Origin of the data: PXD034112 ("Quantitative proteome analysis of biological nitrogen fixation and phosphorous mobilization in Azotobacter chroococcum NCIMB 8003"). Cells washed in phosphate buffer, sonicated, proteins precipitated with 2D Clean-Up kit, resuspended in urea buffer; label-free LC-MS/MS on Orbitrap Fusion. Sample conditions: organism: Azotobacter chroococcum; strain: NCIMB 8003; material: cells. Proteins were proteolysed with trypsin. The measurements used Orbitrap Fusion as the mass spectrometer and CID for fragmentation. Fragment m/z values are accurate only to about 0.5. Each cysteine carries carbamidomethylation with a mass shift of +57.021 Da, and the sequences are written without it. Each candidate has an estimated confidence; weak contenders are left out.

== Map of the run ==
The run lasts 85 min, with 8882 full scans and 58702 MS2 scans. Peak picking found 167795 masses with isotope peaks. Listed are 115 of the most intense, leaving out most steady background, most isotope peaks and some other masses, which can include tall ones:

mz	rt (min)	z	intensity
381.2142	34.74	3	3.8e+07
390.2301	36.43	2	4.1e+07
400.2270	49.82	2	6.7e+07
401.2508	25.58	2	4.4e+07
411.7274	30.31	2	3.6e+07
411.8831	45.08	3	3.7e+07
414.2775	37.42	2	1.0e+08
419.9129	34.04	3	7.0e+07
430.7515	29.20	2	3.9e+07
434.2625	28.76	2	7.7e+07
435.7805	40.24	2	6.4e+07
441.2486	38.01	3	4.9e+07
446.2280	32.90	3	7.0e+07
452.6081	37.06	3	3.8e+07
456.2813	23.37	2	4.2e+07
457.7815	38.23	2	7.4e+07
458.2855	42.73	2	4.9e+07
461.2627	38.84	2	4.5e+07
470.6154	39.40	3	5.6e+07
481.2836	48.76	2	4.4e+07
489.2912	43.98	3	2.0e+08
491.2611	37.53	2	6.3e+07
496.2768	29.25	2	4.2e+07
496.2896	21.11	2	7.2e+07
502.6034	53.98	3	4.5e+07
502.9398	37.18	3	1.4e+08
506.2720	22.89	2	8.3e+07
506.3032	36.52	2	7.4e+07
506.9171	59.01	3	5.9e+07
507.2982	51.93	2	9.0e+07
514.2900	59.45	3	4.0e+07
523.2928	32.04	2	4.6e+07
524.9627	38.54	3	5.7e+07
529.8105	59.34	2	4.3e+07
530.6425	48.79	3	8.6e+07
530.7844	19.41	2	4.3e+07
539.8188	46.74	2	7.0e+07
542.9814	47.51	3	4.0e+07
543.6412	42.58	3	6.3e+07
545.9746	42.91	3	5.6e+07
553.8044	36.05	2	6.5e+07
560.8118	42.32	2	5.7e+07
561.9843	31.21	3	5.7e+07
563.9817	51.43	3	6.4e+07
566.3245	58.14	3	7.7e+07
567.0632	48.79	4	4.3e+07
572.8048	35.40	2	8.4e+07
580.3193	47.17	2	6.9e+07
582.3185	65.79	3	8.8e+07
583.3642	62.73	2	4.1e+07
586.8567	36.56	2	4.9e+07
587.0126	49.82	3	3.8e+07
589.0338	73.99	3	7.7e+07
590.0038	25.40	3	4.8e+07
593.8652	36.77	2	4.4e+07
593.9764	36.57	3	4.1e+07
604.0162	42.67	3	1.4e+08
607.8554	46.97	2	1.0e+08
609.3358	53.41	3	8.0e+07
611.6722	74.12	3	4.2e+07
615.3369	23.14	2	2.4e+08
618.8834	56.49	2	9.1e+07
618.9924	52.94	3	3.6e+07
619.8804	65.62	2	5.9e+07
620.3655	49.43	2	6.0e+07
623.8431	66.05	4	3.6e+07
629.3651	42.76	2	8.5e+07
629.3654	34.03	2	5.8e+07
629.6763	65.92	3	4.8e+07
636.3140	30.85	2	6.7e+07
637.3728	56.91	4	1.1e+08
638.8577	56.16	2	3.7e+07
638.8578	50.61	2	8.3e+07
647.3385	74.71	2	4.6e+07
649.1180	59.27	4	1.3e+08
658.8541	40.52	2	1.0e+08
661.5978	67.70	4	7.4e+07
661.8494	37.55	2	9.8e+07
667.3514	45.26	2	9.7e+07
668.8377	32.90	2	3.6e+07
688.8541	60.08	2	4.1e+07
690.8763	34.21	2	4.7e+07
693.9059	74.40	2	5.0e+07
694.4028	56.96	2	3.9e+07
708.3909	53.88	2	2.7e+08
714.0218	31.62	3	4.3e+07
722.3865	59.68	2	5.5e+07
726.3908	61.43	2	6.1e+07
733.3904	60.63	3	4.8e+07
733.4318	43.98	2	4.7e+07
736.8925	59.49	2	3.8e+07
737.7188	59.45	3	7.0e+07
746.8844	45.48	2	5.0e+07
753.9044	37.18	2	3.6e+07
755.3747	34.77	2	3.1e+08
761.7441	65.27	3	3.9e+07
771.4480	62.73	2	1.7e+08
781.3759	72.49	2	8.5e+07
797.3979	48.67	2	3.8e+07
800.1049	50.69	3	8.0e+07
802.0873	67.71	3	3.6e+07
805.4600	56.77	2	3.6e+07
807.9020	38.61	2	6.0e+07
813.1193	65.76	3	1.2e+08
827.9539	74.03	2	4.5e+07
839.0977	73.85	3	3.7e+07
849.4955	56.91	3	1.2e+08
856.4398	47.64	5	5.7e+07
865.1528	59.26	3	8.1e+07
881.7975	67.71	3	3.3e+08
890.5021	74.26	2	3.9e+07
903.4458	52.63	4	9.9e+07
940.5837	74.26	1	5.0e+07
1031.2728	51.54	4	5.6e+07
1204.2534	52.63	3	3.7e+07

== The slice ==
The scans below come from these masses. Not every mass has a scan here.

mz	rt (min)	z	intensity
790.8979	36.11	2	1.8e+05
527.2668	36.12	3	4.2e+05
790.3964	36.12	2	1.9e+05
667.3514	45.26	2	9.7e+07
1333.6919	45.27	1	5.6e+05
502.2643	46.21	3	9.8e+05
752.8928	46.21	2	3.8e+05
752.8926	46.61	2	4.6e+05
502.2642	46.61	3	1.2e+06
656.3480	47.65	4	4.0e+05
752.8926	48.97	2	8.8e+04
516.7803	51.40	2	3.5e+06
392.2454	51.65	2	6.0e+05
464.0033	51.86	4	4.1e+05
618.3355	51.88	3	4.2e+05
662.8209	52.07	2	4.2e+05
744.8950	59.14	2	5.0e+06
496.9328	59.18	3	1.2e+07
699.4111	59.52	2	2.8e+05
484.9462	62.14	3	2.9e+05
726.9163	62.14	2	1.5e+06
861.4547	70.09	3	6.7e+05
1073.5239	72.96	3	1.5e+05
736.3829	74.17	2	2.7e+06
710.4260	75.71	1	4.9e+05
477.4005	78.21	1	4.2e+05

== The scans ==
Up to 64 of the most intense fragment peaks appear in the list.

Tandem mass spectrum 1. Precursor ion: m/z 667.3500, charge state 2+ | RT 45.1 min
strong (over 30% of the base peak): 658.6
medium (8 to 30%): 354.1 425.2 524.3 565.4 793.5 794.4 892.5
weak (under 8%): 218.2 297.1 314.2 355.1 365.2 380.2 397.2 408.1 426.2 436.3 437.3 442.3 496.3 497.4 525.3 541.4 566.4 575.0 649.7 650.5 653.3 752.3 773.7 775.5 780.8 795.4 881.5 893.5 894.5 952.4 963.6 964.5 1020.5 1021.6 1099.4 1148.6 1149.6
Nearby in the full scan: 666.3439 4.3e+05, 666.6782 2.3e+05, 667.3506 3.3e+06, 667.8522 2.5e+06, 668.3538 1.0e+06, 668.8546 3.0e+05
Labelled peaks:
218.2  y2 +AK
365.2  y3 +F
436.3  y4 +A
565.4  y5 +E
793.5  y7 +EV
397.2  y7²⁺
892.5  y8 +V
963.6  y9 +A
1020.5  y10 +G
575.0  y11²⁺ +Q
314.2  b3 +QGQ
442.3  b5 +GA
297.1  b3-NH3
354.1  b4-NH3
425.2  b5-NH3
524.3  b6-NH3
653.3  b7-NH3
752.3  b8-NH3
658.6  p-H2O²⁺
355.1  b4-NH3 isotope
426.2  b5-NH3 isotope
437.3  y4 isotope
525.3  b6-NH3 isotope
566.4  y5 isotope
794.4  y7 isotope
893.5  y8 isotope
964.5  y9 isotope
1021.6  y10 isotope
Top candidate: QGQGAVEVEAFAK (99%)

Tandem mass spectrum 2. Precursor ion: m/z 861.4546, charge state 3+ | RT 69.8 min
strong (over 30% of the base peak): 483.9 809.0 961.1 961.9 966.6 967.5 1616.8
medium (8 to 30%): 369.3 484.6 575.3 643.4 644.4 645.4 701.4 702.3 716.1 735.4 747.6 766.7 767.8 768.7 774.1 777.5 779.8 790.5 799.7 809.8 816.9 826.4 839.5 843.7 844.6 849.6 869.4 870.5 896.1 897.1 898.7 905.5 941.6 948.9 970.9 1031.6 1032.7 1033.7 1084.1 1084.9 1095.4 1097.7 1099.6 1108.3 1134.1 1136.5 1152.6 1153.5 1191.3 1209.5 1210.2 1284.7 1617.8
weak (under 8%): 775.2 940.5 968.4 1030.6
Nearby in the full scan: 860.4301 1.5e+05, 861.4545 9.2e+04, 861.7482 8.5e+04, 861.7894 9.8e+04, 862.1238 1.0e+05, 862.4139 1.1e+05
Labelled peaks:
369.3  y3 +PPR
701.4  y6 +AFN
869.4  y8 +PA
966.6  y9 +P
483.9  y9²⁺
1095.4  y10 +E
1152.6  y11 +G
1097.7  b10
716.1  b12²⁺ +WF
1616.8  b14 +GE
809.0  b14²⁺
941.6  b17²⁺ +PPA
870.5  y8 isotope
967.5  y9 isotope
1153.5  y11 isotope
1617.8  b14 isotope
Top candidate: LIEAQGDRLTWFGEPPAAFNPPR (90%)

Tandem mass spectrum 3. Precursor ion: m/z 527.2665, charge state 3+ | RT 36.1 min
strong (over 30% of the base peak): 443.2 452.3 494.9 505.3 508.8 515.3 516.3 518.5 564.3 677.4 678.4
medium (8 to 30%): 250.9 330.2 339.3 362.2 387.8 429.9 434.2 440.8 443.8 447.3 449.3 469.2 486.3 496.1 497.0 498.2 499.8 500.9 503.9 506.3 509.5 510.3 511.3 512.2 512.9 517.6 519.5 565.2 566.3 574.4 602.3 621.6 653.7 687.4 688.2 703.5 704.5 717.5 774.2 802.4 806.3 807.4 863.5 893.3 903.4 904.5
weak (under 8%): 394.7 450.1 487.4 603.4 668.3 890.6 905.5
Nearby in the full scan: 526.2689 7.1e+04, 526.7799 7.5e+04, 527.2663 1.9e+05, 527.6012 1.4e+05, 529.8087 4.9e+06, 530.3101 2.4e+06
Labelled peaks:
362.2  y4
449.3  y5 +S
564.3  y6 +D
677.4  y7 +I
339.3  y7²⁺
806.3  y8 +E
893.3  y9 +S
447.3  y9²⁺
503.9  y10²⁺ +L
574.4  b5
687.4  b6 +L
387.8  b7²⁺ +S
903.4  b8 +E
452.3  b8²⁺
508.8  b9²⁺ +I
566.3  b10²⁺ +D
394.7  y8-H2O²⁺
717.5  b14²⁺ or y14-H2O²⁺
450.1  y5 isotope
565.2  y6 isotope
678.4  y7 isotope
688.2  b6 isotope
807.4  y8 isotope
904.5  b8 isotope
Top candidate: KCGVELSEIDSSGAK (99%)

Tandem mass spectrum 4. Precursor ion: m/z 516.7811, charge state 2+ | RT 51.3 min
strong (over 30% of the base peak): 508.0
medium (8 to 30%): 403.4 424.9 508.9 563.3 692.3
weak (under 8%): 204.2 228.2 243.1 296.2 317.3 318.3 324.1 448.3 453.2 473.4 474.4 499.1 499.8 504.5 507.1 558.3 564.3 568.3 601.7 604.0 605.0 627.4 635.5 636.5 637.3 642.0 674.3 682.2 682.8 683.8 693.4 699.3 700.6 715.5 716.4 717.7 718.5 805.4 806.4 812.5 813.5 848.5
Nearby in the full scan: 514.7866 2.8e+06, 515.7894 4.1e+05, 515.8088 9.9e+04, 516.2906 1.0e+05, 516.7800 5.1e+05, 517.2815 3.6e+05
Labelled peaks:
204.2  y2 +GK
317.3  y3 +L
448.3  y4 +M
563.3  y5 +D
692.3  y6 +E
805.4  y7 +I
403.4  y7²⁺
716.4  b6
324.1  b3-NH3
453.2  b4-NH3
568.3  b5-NH3
699.3  b6-NH3
812.5  b7-NH3
508.0  p-H2O²⁺
564.3  y5 isotope
693.4  y6 isotope
806.4  y7 isotope
813.5  b7-NH3 isotope
Top candidate: QVIEDMLGK (95%)

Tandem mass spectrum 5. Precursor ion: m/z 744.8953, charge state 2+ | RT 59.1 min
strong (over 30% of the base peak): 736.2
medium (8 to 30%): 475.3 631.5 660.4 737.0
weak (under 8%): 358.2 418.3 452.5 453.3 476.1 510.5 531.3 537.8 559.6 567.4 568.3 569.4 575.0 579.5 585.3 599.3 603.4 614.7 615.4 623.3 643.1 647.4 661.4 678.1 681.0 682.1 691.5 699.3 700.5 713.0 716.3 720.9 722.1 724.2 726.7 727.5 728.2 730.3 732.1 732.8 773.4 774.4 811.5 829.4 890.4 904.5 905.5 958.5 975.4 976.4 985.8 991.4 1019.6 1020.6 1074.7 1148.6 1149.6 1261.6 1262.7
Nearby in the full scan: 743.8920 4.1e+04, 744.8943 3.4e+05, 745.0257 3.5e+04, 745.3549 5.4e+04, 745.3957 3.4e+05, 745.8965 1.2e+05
Relative to scan 4, this peptide measures about 456.23 Da heavier. Shifted by that mass: that scan's y2 to 660.4 (y6 here), y3 to 773.4 (y7 here), y4 to 904.5 (y8 here), y5 to 1019.6 (y9 here), y6 to 1148.6 (y10 here).
Labelled peaks:
418.3  y3 +WGR
475.3  y4 +G
603.4  y5 +K
660.4  y6 +G
773.4  y7 +L
904.5  y8 +M
1019.6  y9 +D
510.5  y9²⁺
1148.6  y10 +E
1261.6  y11 +I
631.5  y11²⁺
681.0  y12²⁺ +V
829.4  b7
453.3  b4-NH3
567.4  b5-H2O
568.3  b5-NH3
699.3  b6-NH3
736.2  p-H2O²⁺
476.1  y4 isotope
569.4  b5-NH3 isotope
661.4  y6 isotope
905.5  y8 isotope
1020.6  y9 isotope
1149.6  y10 isotope
1262.7  y11 isotope
Top candidate: QVIEDMLGKGWGR (99%)

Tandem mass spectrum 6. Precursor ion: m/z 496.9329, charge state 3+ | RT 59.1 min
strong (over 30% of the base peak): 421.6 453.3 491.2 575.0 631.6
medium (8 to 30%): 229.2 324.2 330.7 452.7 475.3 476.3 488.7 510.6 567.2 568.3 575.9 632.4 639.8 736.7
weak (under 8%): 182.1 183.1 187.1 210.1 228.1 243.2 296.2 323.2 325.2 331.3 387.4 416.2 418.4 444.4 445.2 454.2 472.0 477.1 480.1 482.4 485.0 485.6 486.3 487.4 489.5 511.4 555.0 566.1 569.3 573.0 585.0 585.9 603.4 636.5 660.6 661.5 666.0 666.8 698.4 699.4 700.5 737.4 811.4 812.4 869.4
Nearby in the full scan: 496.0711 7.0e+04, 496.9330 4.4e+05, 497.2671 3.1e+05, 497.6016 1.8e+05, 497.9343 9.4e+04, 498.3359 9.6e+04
Same neutral mass as scan 5, in a different charge state and at about the same time. Recurring here: that scan's y4, y5, y9²⁺ and y11²⁺.
Labelled peaks:
475.3  y4
603.4  y5 +K
330.7  y6²⁺ +G
452.7  y8²⁺ +ML
510.6  y9²⁺ +D
575.0  y10²⁺ +E
631.6  y11²⁺ +I
421.6  y11³⁺
228.1  b2 +QV
323.2  b3-H2O
324.2  b3-NH3
567.2  b5-H2O
491.2  p-H2O³⁺
Top candidate: QVIEDMLGKGWGR (99%)

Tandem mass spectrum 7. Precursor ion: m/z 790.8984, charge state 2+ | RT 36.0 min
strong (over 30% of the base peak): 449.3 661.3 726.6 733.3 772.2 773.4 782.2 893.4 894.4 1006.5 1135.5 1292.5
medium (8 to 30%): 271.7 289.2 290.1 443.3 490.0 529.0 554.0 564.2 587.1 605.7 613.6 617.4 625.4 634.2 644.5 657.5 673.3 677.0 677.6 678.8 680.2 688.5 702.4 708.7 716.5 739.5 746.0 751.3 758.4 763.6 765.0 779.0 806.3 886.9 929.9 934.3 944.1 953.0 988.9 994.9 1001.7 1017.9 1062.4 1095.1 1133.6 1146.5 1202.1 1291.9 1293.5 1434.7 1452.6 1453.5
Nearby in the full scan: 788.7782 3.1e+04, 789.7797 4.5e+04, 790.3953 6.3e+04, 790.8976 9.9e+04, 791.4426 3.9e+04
Labelled peaks:
449.3  y5
564.2  y6 +D
806.3  y8 +EI
893.4  y9 +S
1006.5  y10 +L
1135.5  y11 +E
726.6  y14²⁺ +CGV
289.2  b2 +KC
894.4  y9 isotope
Top candidate: KCGVELSEIDSSGAK isolated at M+1 (99%)

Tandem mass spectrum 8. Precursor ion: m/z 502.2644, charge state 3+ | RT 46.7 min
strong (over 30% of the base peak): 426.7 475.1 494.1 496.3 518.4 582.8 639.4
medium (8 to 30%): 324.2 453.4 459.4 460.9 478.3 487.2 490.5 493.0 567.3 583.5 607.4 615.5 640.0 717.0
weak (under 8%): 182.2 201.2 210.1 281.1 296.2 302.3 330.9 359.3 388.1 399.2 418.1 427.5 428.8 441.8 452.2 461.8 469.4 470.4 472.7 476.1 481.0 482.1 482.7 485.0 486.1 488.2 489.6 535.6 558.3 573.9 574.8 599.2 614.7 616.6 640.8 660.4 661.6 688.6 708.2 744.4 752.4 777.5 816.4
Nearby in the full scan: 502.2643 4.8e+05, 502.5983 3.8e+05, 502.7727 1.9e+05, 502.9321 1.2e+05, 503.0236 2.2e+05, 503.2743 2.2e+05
Compared with scan 6, the neutral mass is about 15.99 Da heavier. The peaks in common include that scan's y4 and y6²⁺. Shifted by that mass, divided by the ion's charge: scan 6's y8²⁺ to 460.9, y9²⁺ to 518.4, y10²⁺ to 582.8, y11²⁺ to 639.4, y11³⁺ to 426.7.
Labelled peaks:
418.1  y3 +WGR
475.1  y4 +G
660.4  y6 +GK
330.9  y6²⁺
460.9  y8²⁺ +M[Oxidation]L
518.4  y9²⁺ +D
582.8  y10²⁺ +E
639.4  y11²⁺ +I
426.7  y11³⁺
324.2  b3-NH3
567.3  b5-H2O
496.3  p-H2O³⁺
476.1  y4 isotope
Top candidate: QVIEDM[Oxidation]LGKGWGR (99%)

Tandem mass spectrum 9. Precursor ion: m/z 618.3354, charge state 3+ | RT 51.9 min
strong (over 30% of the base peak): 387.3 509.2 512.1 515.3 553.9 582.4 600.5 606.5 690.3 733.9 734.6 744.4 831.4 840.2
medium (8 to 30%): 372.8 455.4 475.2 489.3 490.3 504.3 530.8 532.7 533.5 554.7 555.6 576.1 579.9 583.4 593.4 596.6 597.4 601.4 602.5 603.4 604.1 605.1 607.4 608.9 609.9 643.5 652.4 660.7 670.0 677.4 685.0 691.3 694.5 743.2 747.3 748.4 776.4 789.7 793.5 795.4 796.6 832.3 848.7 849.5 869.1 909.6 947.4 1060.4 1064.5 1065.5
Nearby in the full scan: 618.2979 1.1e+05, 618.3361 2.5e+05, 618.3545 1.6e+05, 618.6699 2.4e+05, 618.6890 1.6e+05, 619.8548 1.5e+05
Labelled peaks:
593.4  y4
694.5  y5 +T
793.5  y6 +V
489.3  y8²⁺ +AI
553.9  y9²⁺ +E
685.0  y11²⁺ +FD
509.2  y12³⁺ +R
747.3  b7
947.4  b9 +EA
1060.4  b10 +I
530.8  b10²⁺
840.2  b15²⁺
677.4  y5-NH3
776.4  y6-NH3
748.4  b7 isotope
Top candidate: VGGDRFDEAIVTYVRR (99%)

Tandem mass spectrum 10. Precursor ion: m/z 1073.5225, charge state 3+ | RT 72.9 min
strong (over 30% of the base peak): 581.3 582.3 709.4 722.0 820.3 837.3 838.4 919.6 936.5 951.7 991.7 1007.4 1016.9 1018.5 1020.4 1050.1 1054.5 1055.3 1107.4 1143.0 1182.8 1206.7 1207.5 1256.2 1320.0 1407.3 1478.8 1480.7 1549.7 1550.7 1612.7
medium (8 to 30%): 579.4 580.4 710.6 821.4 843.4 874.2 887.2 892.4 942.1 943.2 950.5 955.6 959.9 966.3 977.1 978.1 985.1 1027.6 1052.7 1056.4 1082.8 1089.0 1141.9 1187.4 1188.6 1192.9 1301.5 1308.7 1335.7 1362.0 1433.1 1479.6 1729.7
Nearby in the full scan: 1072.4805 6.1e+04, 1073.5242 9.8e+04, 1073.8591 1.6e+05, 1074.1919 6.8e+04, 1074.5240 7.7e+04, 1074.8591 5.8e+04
Labelled peaks:
581.3  y5
709.4  y6 +Q
837.3  y7 +Q
936.5  y8 +V
1007.4  y9 +A
1206.7  y11 +QA
959.9  y18²⁺
1016.9  y19²⁺ +N
991.7  y27³⁺
1187.4  b10
1301.5  b11 +N
1612.7  b14 +PDV
1141.9  b21²⁺
1182.8  b22-H2O²⁺
950.5  b17²⁺ or y18-H2O²⁺
838.4  y7 isotope
1188.6  b10 isotope
Top candidate: FVYGGEYHAYNPDVVSTLQAAVQQGDYAR (90%)

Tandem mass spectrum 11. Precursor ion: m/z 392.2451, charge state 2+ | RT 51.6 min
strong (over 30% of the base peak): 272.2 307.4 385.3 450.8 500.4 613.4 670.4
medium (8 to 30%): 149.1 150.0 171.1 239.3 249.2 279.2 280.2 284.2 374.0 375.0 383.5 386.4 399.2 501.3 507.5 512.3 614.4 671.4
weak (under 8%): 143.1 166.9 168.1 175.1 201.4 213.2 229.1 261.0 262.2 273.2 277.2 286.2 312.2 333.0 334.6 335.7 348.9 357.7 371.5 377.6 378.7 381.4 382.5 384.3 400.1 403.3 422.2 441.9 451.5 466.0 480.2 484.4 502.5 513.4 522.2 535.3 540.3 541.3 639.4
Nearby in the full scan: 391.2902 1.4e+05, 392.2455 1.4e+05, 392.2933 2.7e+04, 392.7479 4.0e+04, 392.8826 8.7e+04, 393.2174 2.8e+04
Labelled peaks:
175.1  y1 +R
272.2  y2 +P
385.3  y3 +L
500.4  y4 +D
613.4  y5 +L
307.4  y5²⁺
670.4  y6 +G
171.1  b2 +LG
284.2  b3 +L
399.2  b4 +D
512.3  b5 +L
143.1  a2
484.4  a5
383.5  p-H2O²⁺
386.4  y3 isotope
400.1  b4 isotope
501.3  y4 isotope
513.4  b5 isotope
614.4  y5 isotope
671.4  y6 isotope
Top candidate: LGLDLPR (99%)

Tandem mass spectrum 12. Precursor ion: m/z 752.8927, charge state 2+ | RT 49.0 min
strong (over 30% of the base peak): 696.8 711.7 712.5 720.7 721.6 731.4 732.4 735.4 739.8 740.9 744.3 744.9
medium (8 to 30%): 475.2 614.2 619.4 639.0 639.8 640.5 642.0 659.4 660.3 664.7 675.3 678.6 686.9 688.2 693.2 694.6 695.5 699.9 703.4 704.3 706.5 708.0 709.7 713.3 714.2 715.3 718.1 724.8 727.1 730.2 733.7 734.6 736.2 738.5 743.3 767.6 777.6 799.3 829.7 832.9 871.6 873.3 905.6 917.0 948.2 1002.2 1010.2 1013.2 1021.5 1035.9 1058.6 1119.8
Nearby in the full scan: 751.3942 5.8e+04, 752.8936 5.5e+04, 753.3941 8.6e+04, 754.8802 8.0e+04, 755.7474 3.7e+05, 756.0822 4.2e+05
Labelled peaks:
475.2  y4
660.3  y6 +GK
715.3  b6-NH3
744.3  p-H2O²⁺
Top candidate: QVIEDM[Oxidation]LGKGWGR (90%)

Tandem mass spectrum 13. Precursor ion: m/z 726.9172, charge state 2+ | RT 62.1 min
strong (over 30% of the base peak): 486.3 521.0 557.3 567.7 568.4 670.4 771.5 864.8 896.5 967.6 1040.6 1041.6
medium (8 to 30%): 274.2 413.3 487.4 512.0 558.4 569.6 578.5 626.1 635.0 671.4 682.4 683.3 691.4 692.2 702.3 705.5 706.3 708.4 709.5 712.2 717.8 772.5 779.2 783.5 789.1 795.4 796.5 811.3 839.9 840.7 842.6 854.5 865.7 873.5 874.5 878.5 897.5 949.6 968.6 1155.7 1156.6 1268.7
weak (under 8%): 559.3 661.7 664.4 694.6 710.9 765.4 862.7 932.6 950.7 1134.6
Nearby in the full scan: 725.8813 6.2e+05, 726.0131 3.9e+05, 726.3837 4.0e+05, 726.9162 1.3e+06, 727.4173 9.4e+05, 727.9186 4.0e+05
Labelled peaks:
274.2  y2 +VR
486.3  y4 +PD
557.3  y5 +A
670.4  y6 +L
771.5  y7 +T
842.6  y8 +A
1040.6  y10 +PT
521.0  y10²⁺
1155.7  y11 +D
578.5  y11²⁺
1268.7  y12 +I
635.0  y12²⁺
691.4  y13²⁺ +I
413.3  b4
682.4  b7 +PTA
783.5  b8 +T
896.5  b9 +L
967.6  b10 +A
664.4  b7-H2O
765.4  b8-H2O
878.5  b9-H2O
949.6  b10-H2O
487.4  y4 isotope
558.4  y5 isotope
671.4  y6 isotope
683.3  b7 isotope
772.5  y7 isotope
897.5  b9 isotope
950.7  b10-H2O isotope
968.6  b10 isotope
1041.6  y10 isotope
1156.6  y11 isotope
Top candidate: AIIDPTATLAPDVR (99%)

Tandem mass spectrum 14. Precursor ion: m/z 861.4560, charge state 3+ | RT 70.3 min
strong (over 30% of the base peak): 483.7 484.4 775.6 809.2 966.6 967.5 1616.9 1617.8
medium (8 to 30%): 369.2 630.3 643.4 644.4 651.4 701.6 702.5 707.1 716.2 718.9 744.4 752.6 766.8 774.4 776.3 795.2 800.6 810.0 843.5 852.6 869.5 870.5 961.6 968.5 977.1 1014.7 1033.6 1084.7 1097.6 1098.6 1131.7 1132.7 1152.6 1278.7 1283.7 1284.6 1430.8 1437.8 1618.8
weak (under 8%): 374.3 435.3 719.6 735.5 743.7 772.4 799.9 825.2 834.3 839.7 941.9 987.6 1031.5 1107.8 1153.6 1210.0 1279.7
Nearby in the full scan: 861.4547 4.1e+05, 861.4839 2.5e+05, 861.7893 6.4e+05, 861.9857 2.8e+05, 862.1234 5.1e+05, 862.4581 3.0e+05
The same precursor as scan 2. Shared peaks include that scan's b14, b14²⁺, b17²⁺, y3, y6, y8, y9 and y11.
Labelled peaks:
369.2  y3 +PPR
630.3  y5 +FN
701.6  y6 +A
772.4  y7 +A
869.5  y8 +P
435.3  y8²⁺
966.6  y9 +P
1152.6  y11 +GE
743.7  y13²⁺ +WF
1014.7  y18²⁺
719.6  y19³⁺ +Q
1097.6  b10
1283.7  b11 +W
1430.8  b12 +F
716.2  b12²⁺
744.4  b13²⁺ +G
1616.9  b14 +E
809.2  b14²⁺
941.9  b17²⁺ +PPA
1107.8  b20²⁺ +AFN
707.1  b12-H2O²⁺
735.5  b13-H2O²⁺
799.9  b14-H2O²⁺
483.7  y9²⁺ or y4
977.1  b18²⁺ or y17-H2O²⁺
967.5  y9 isotope
1153.6  y11 isotope
1284.6  b11 isotope
1617.8  b14 isotope
Top candidate: LIEAQGDRLTWFGEPPAAFNPPR (99%)

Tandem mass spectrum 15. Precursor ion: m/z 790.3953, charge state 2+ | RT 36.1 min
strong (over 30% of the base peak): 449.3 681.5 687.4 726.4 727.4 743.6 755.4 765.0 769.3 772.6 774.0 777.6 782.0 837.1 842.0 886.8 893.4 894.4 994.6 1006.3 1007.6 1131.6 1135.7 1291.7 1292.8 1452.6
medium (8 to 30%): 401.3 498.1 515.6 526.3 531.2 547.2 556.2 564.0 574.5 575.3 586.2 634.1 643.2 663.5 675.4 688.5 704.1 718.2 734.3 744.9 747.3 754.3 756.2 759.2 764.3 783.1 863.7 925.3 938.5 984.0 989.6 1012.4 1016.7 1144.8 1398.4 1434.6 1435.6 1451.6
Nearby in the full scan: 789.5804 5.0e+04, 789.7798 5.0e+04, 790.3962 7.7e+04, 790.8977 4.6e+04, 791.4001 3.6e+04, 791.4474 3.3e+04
Same neutral mass as scan 3, at another charge and at about the same time. The peaks in common include scan 3's b5, b6, y5 and y9.
Labelled peaks:
449.3  y5
893.4  y9
1006.3  y10 +L
1135.7  y11 +E
1291.7  y13 +GV
1451.6  y14 +C
726.4  y14²⁺
574.5  b5
687.4  b6 +L
1016.7  b9 +SEI
1131.6  b10 +D
547.2  y6-NH3
1434.6  y14-NH3
556.2  b5-H2O
894.4  y9 isotope
1292.8  y13 isotope
Top candidate: KCGVELSEIDSSGAK (99%)

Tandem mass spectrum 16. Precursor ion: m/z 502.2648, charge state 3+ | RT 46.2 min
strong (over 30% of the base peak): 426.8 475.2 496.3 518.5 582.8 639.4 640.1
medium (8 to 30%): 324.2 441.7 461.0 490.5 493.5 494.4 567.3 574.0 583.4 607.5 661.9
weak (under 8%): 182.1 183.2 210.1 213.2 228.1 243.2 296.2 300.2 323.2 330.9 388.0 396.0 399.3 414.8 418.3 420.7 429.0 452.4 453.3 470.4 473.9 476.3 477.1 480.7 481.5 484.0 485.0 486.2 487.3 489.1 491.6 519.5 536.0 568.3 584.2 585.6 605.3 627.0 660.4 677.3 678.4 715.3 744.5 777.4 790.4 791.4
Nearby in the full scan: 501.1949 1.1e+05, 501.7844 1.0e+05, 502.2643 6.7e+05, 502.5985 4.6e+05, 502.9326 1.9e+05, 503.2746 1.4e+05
Same precursor as scan 8. Shared peaks include scan 8's y3, y4, y6, y8²⁺, y9²⁺, y10²⁺, y11²⁺ and y11³⁺.
Labelled peaks:
418.3  y3 +WGR
475.2  y4 +G
660.4  y6 +GK
461.0  y8²⁺ +M[Oxidation]L
518.5  y9²⁺ +D
582.8  y10²⁺ +E
639.4  y11²⁺ +I
426.8  y11³⁺
228.1  b2 +QV
470.4  b4 +IE
574.0  y10-H2O²⁺
324.2  b3-NH3
567.3  b5-H2O
496.3  p-H2O³⁺
476.3  y4 isotope
Top candidate: QVIEDM[Oxidation]LGKGWGR (99%)

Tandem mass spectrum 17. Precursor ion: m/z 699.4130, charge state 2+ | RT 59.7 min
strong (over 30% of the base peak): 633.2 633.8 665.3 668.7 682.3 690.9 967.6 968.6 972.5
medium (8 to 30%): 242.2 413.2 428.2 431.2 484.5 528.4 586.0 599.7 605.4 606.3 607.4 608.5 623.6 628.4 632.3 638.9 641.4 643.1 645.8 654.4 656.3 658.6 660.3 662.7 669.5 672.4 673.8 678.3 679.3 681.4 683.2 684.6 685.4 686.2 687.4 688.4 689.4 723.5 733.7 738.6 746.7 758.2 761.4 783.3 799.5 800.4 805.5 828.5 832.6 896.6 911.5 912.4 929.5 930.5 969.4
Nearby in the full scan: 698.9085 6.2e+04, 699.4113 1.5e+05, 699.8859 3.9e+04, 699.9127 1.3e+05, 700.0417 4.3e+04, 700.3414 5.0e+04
Labelled peaks:
799.5  y9
967.6  y11 +PA
484.5  y11²⁺
431.2  b4
528.4  b5 +P
656.3  b7 +AG
911.5  b10 +ALA
242.2  y2-H2O
413.2  b4-H2O
968.6  y11 isotope
Top candidate: SITEPAGALAVAGIK (90%)

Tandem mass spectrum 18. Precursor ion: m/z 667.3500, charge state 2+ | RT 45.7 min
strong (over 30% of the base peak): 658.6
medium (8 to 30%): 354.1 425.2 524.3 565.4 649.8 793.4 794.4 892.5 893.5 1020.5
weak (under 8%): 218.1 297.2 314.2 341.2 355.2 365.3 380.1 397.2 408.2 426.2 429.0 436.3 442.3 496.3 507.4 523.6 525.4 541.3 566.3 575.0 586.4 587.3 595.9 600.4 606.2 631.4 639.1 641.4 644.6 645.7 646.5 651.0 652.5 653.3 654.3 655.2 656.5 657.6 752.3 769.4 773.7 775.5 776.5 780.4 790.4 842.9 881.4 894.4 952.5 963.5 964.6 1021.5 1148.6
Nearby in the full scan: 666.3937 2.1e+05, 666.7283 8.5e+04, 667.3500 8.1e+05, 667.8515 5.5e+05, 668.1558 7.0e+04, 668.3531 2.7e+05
The same precursor as scan 1. Recurring here: scan 1's b5, y4, y5, y7, y7²⁺, y8, y10 and y11²⁺.
Labelled peaks:
436.3  y4
565.4  y5 +E
793.4  y7 +EV
397.2  y7²⁺
892.5  y8 +V
1020.5  y10 +GA
575.0  y11²⁺ +Q
314.2  b3 +QGQ
442.3  b5 +GA
297.2  b3-NH3
354.1  b4-NH3
425.2  b5-NH3
524.3  b6-NH3
653.3  b7-NH3
752.3  b8-NH3
658.6  p-H2O²⁺
355.2  b4-NH3 isotope
426.2  b5-NH3 isotope
525.4  b6-NH3 isotope
566.3  y5 isotope
654.3  b7-NH3 isotope
794.4  y7 isotope
893.5  y8 isotope
1021.5  y10 isotope
Top candidate: QGQGAVEVEAFAK (99%)

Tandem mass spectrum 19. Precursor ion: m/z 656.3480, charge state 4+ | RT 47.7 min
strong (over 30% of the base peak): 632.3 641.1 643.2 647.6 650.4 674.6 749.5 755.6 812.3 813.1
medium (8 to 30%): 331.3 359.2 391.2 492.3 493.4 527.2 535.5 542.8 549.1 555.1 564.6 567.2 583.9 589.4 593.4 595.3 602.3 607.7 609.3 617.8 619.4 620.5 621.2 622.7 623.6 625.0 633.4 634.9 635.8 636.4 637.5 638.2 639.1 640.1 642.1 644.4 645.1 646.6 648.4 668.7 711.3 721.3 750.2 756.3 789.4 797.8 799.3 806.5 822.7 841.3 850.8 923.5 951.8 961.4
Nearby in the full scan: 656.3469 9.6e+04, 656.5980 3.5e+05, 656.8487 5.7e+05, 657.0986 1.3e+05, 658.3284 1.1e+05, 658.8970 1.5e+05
Labelled peaks:
391.2  y3 +SER
492.3  y4 +T
593.4  y5 +T
650.4  y6 +G
721.3  y7 +A
923.5  y9 +TT
674.6  y19³⁺
755.6  y21³⁺ +QD
812.3  y23³⁺ +GI
359.2  b4
602.3  b6 +QD
749.5  b7 +F
961.4  b9 +PD
850.8  b16²⁺
951.8  b18²⁺ +TT
822.7  y8 or y16-H2O²⁺
Top candidate: TSGIQDFPDLKGKNVVTTAGTTSER (99%)

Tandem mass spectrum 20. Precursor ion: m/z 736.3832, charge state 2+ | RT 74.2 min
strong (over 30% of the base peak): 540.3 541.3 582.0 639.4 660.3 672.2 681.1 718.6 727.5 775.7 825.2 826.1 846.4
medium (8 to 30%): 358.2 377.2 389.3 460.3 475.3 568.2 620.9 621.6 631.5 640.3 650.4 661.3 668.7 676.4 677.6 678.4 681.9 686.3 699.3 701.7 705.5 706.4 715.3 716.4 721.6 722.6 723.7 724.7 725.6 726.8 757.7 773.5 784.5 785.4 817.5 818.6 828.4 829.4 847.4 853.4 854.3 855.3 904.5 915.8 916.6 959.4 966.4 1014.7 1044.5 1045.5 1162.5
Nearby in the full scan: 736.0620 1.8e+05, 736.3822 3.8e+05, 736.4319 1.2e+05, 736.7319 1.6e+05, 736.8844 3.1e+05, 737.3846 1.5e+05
Compared with scan 5, the neutral mass is about 17.02 Da lighter. Shared peaks include scan 5's y4, y6, y7, y8, y11²⁺ and y12²⁺.
Labelled peaks:
475.3  y4
660.3  y6 +GK
773.5  y7 +L
904.5  y8 +M
631.5  y11²⁺ +IED
681.1  y12²⁺ +V
568.2  b5
699.3  b6 +M
540.3  a5
727.5  p-H2O²⁺
661.3  y6 isotope
Top candidate: [Gln->pyro-Glu]-QVIEDMLGKGWGR (95%)

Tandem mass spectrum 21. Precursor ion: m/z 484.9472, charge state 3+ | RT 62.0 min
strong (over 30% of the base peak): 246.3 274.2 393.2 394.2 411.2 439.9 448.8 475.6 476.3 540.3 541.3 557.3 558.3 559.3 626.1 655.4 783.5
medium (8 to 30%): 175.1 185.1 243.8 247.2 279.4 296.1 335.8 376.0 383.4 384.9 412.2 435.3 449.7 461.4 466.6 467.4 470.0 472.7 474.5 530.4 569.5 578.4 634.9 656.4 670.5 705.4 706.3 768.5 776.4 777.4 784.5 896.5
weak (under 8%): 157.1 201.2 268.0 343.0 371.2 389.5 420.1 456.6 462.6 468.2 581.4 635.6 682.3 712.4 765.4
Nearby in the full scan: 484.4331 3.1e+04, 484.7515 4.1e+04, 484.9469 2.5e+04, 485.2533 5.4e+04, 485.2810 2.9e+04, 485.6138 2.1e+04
The same neutral mass as scan 13, in a different charge state and at about the same time. Recurring here: scan 13's b7, b8, b9, y2, y5, y6, y11²⁺ and y12²⁺.
Labelled peaks:
175.1  y1 +R
274.2  y2 +V
389.5  y3 +D
243.8  y4²⁺ +P
557.3  y5 +A
279.4  y5²⁺
670.5  y6 +L
335.8  y6²⁺
472.7  y9²⁺ +TAT
578.4  y11²⁺ +DP
634.9  y12²⁺ +I
185.1  b2 +AI
682.3  b7
783.5  b8 +T
896.5  b9 +L
448.8  b9²⁺
371.2  y3-H2O
569.5  y11-H2O²⁺
765.4  b8-H2O
383.4  b8-H2O²⁺
439.9  b9-H2O²⁺
475.6  b10-H2O²⁺
581.4  b12-H2O²⁺
784.5  b8 isotope
Top candidate: AIIDPTATLAPDVR (99%)

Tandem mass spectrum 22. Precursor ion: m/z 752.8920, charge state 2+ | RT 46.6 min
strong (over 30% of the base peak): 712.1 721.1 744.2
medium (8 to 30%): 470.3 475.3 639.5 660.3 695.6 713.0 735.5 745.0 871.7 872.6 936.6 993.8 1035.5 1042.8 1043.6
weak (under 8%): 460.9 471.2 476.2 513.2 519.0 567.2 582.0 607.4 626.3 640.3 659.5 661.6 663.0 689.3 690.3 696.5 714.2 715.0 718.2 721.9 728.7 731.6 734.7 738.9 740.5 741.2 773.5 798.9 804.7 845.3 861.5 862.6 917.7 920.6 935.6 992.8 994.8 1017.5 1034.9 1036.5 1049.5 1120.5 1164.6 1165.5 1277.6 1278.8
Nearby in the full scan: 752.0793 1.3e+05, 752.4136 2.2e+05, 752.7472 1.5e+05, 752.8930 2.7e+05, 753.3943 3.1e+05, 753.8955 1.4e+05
Same neutral mass as scan 8, at another charge and at about the same time. The peaks in common include that scan's y4, y6 and y11²⁺.
Labelled peaks:
475.3  y4
660.3  y6 +GK
773.5  y7 +L
920.6  y8 +M[Oxidation]
1035.5  y9 +D
1164.6  y10 +E
1277.6  y11 +I
639.5  y11²⁺
470.3  b4
845.3  b7 +DM[Oxidation]L
1017.5  y9-H2O
567.2  b5-H2O
744.2  p-H2O²⁺
471.2  b4 isotope
476.2  y4 isotope
1036.5  y9 isotope
1165.5  y10 isotope
Top candidate: QVIEDM[Oxidation]LGKGWGR (99%)

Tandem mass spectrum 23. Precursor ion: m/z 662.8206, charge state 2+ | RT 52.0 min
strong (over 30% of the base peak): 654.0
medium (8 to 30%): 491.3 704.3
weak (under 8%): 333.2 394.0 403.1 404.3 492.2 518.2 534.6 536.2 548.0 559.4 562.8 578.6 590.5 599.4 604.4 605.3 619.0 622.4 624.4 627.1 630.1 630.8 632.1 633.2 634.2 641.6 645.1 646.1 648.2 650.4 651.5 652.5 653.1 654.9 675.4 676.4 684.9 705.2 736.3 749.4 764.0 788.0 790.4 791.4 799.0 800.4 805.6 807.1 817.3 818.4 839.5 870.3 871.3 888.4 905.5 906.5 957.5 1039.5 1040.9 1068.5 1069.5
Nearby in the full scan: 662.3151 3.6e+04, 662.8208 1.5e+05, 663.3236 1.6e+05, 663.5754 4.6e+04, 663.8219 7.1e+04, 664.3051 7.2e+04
Labelled peaks:
333.2  y2 +WK
404.3  y3 +A
491.3  y4 +S
604.4  y5 +I
675.4  y6 +A
790.4  y7 +D
905.5  y8 +D
1068.5  y9 +Y
403.1  b3-NH3
518.2  b4-NH3
633.2  b5-NH3
704.3  b6-NH3
817.3  b7-NH3
654.0  p-H2O²⁺
492.2  y4 isotope
605.3  y5 isotope
634.2  b5-NH3 isotope
676.4  y6 isotope
705.2  b6-NH3 isotope
791.4  y7 isotope
818.4  b7-NH3 isotope
906.5  y8 isotope
1069.5  y9 isotope
Top candidate: QQYDDAISAWK (99%)

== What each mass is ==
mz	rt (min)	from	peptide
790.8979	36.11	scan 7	KCGVELSEIDSSGAK isolated at M+1
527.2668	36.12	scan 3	KCGVELSEIDSSGAK
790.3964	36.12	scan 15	KCGVELSEIDSSGAK
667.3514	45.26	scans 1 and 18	QGQGAVEVEAFAK
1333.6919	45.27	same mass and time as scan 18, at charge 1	QGQGAVEVEAFAK
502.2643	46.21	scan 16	QVIEDM[Oxidation]LGKGWGR
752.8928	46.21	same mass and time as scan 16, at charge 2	QVIEDM[Oxidation]LGKGWGR
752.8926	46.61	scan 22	QVIEDM[Oxidation]LGKGWGR
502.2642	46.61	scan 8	QVIEDM[Oxidation]LGKGWGR
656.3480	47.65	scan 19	TSGIQDFPDLKGKNVVTTAGTTSER
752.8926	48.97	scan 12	QVIEDM[Oxidation]LGKGWGR
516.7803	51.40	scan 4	QVIEDMLGK
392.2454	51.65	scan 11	LGLDLPR
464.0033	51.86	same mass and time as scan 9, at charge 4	VGGDRFDEAIVTYVRR
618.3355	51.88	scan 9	VGGDRFDEAIVTYVRR
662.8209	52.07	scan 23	QQYDDAISAWK
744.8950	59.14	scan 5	QVIEDMLGKGWGR
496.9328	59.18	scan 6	QVIEDMLGKGWGR
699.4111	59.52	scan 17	SITEPAGALAVAGIK
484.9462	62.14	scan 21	AIIDPTATLAPDVR
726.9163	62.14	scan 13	AIIDPTATLAPDVR
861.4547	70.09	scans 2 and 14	LIEAQGDRLTWFGEPPAAFNPPR
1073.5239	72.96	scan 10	FVYGGEYHAYNPDVVSTLQAAVQQGDYAR
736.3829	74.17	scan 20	[Gln->pyro-Glu]-QVIEDMLGKGWGR
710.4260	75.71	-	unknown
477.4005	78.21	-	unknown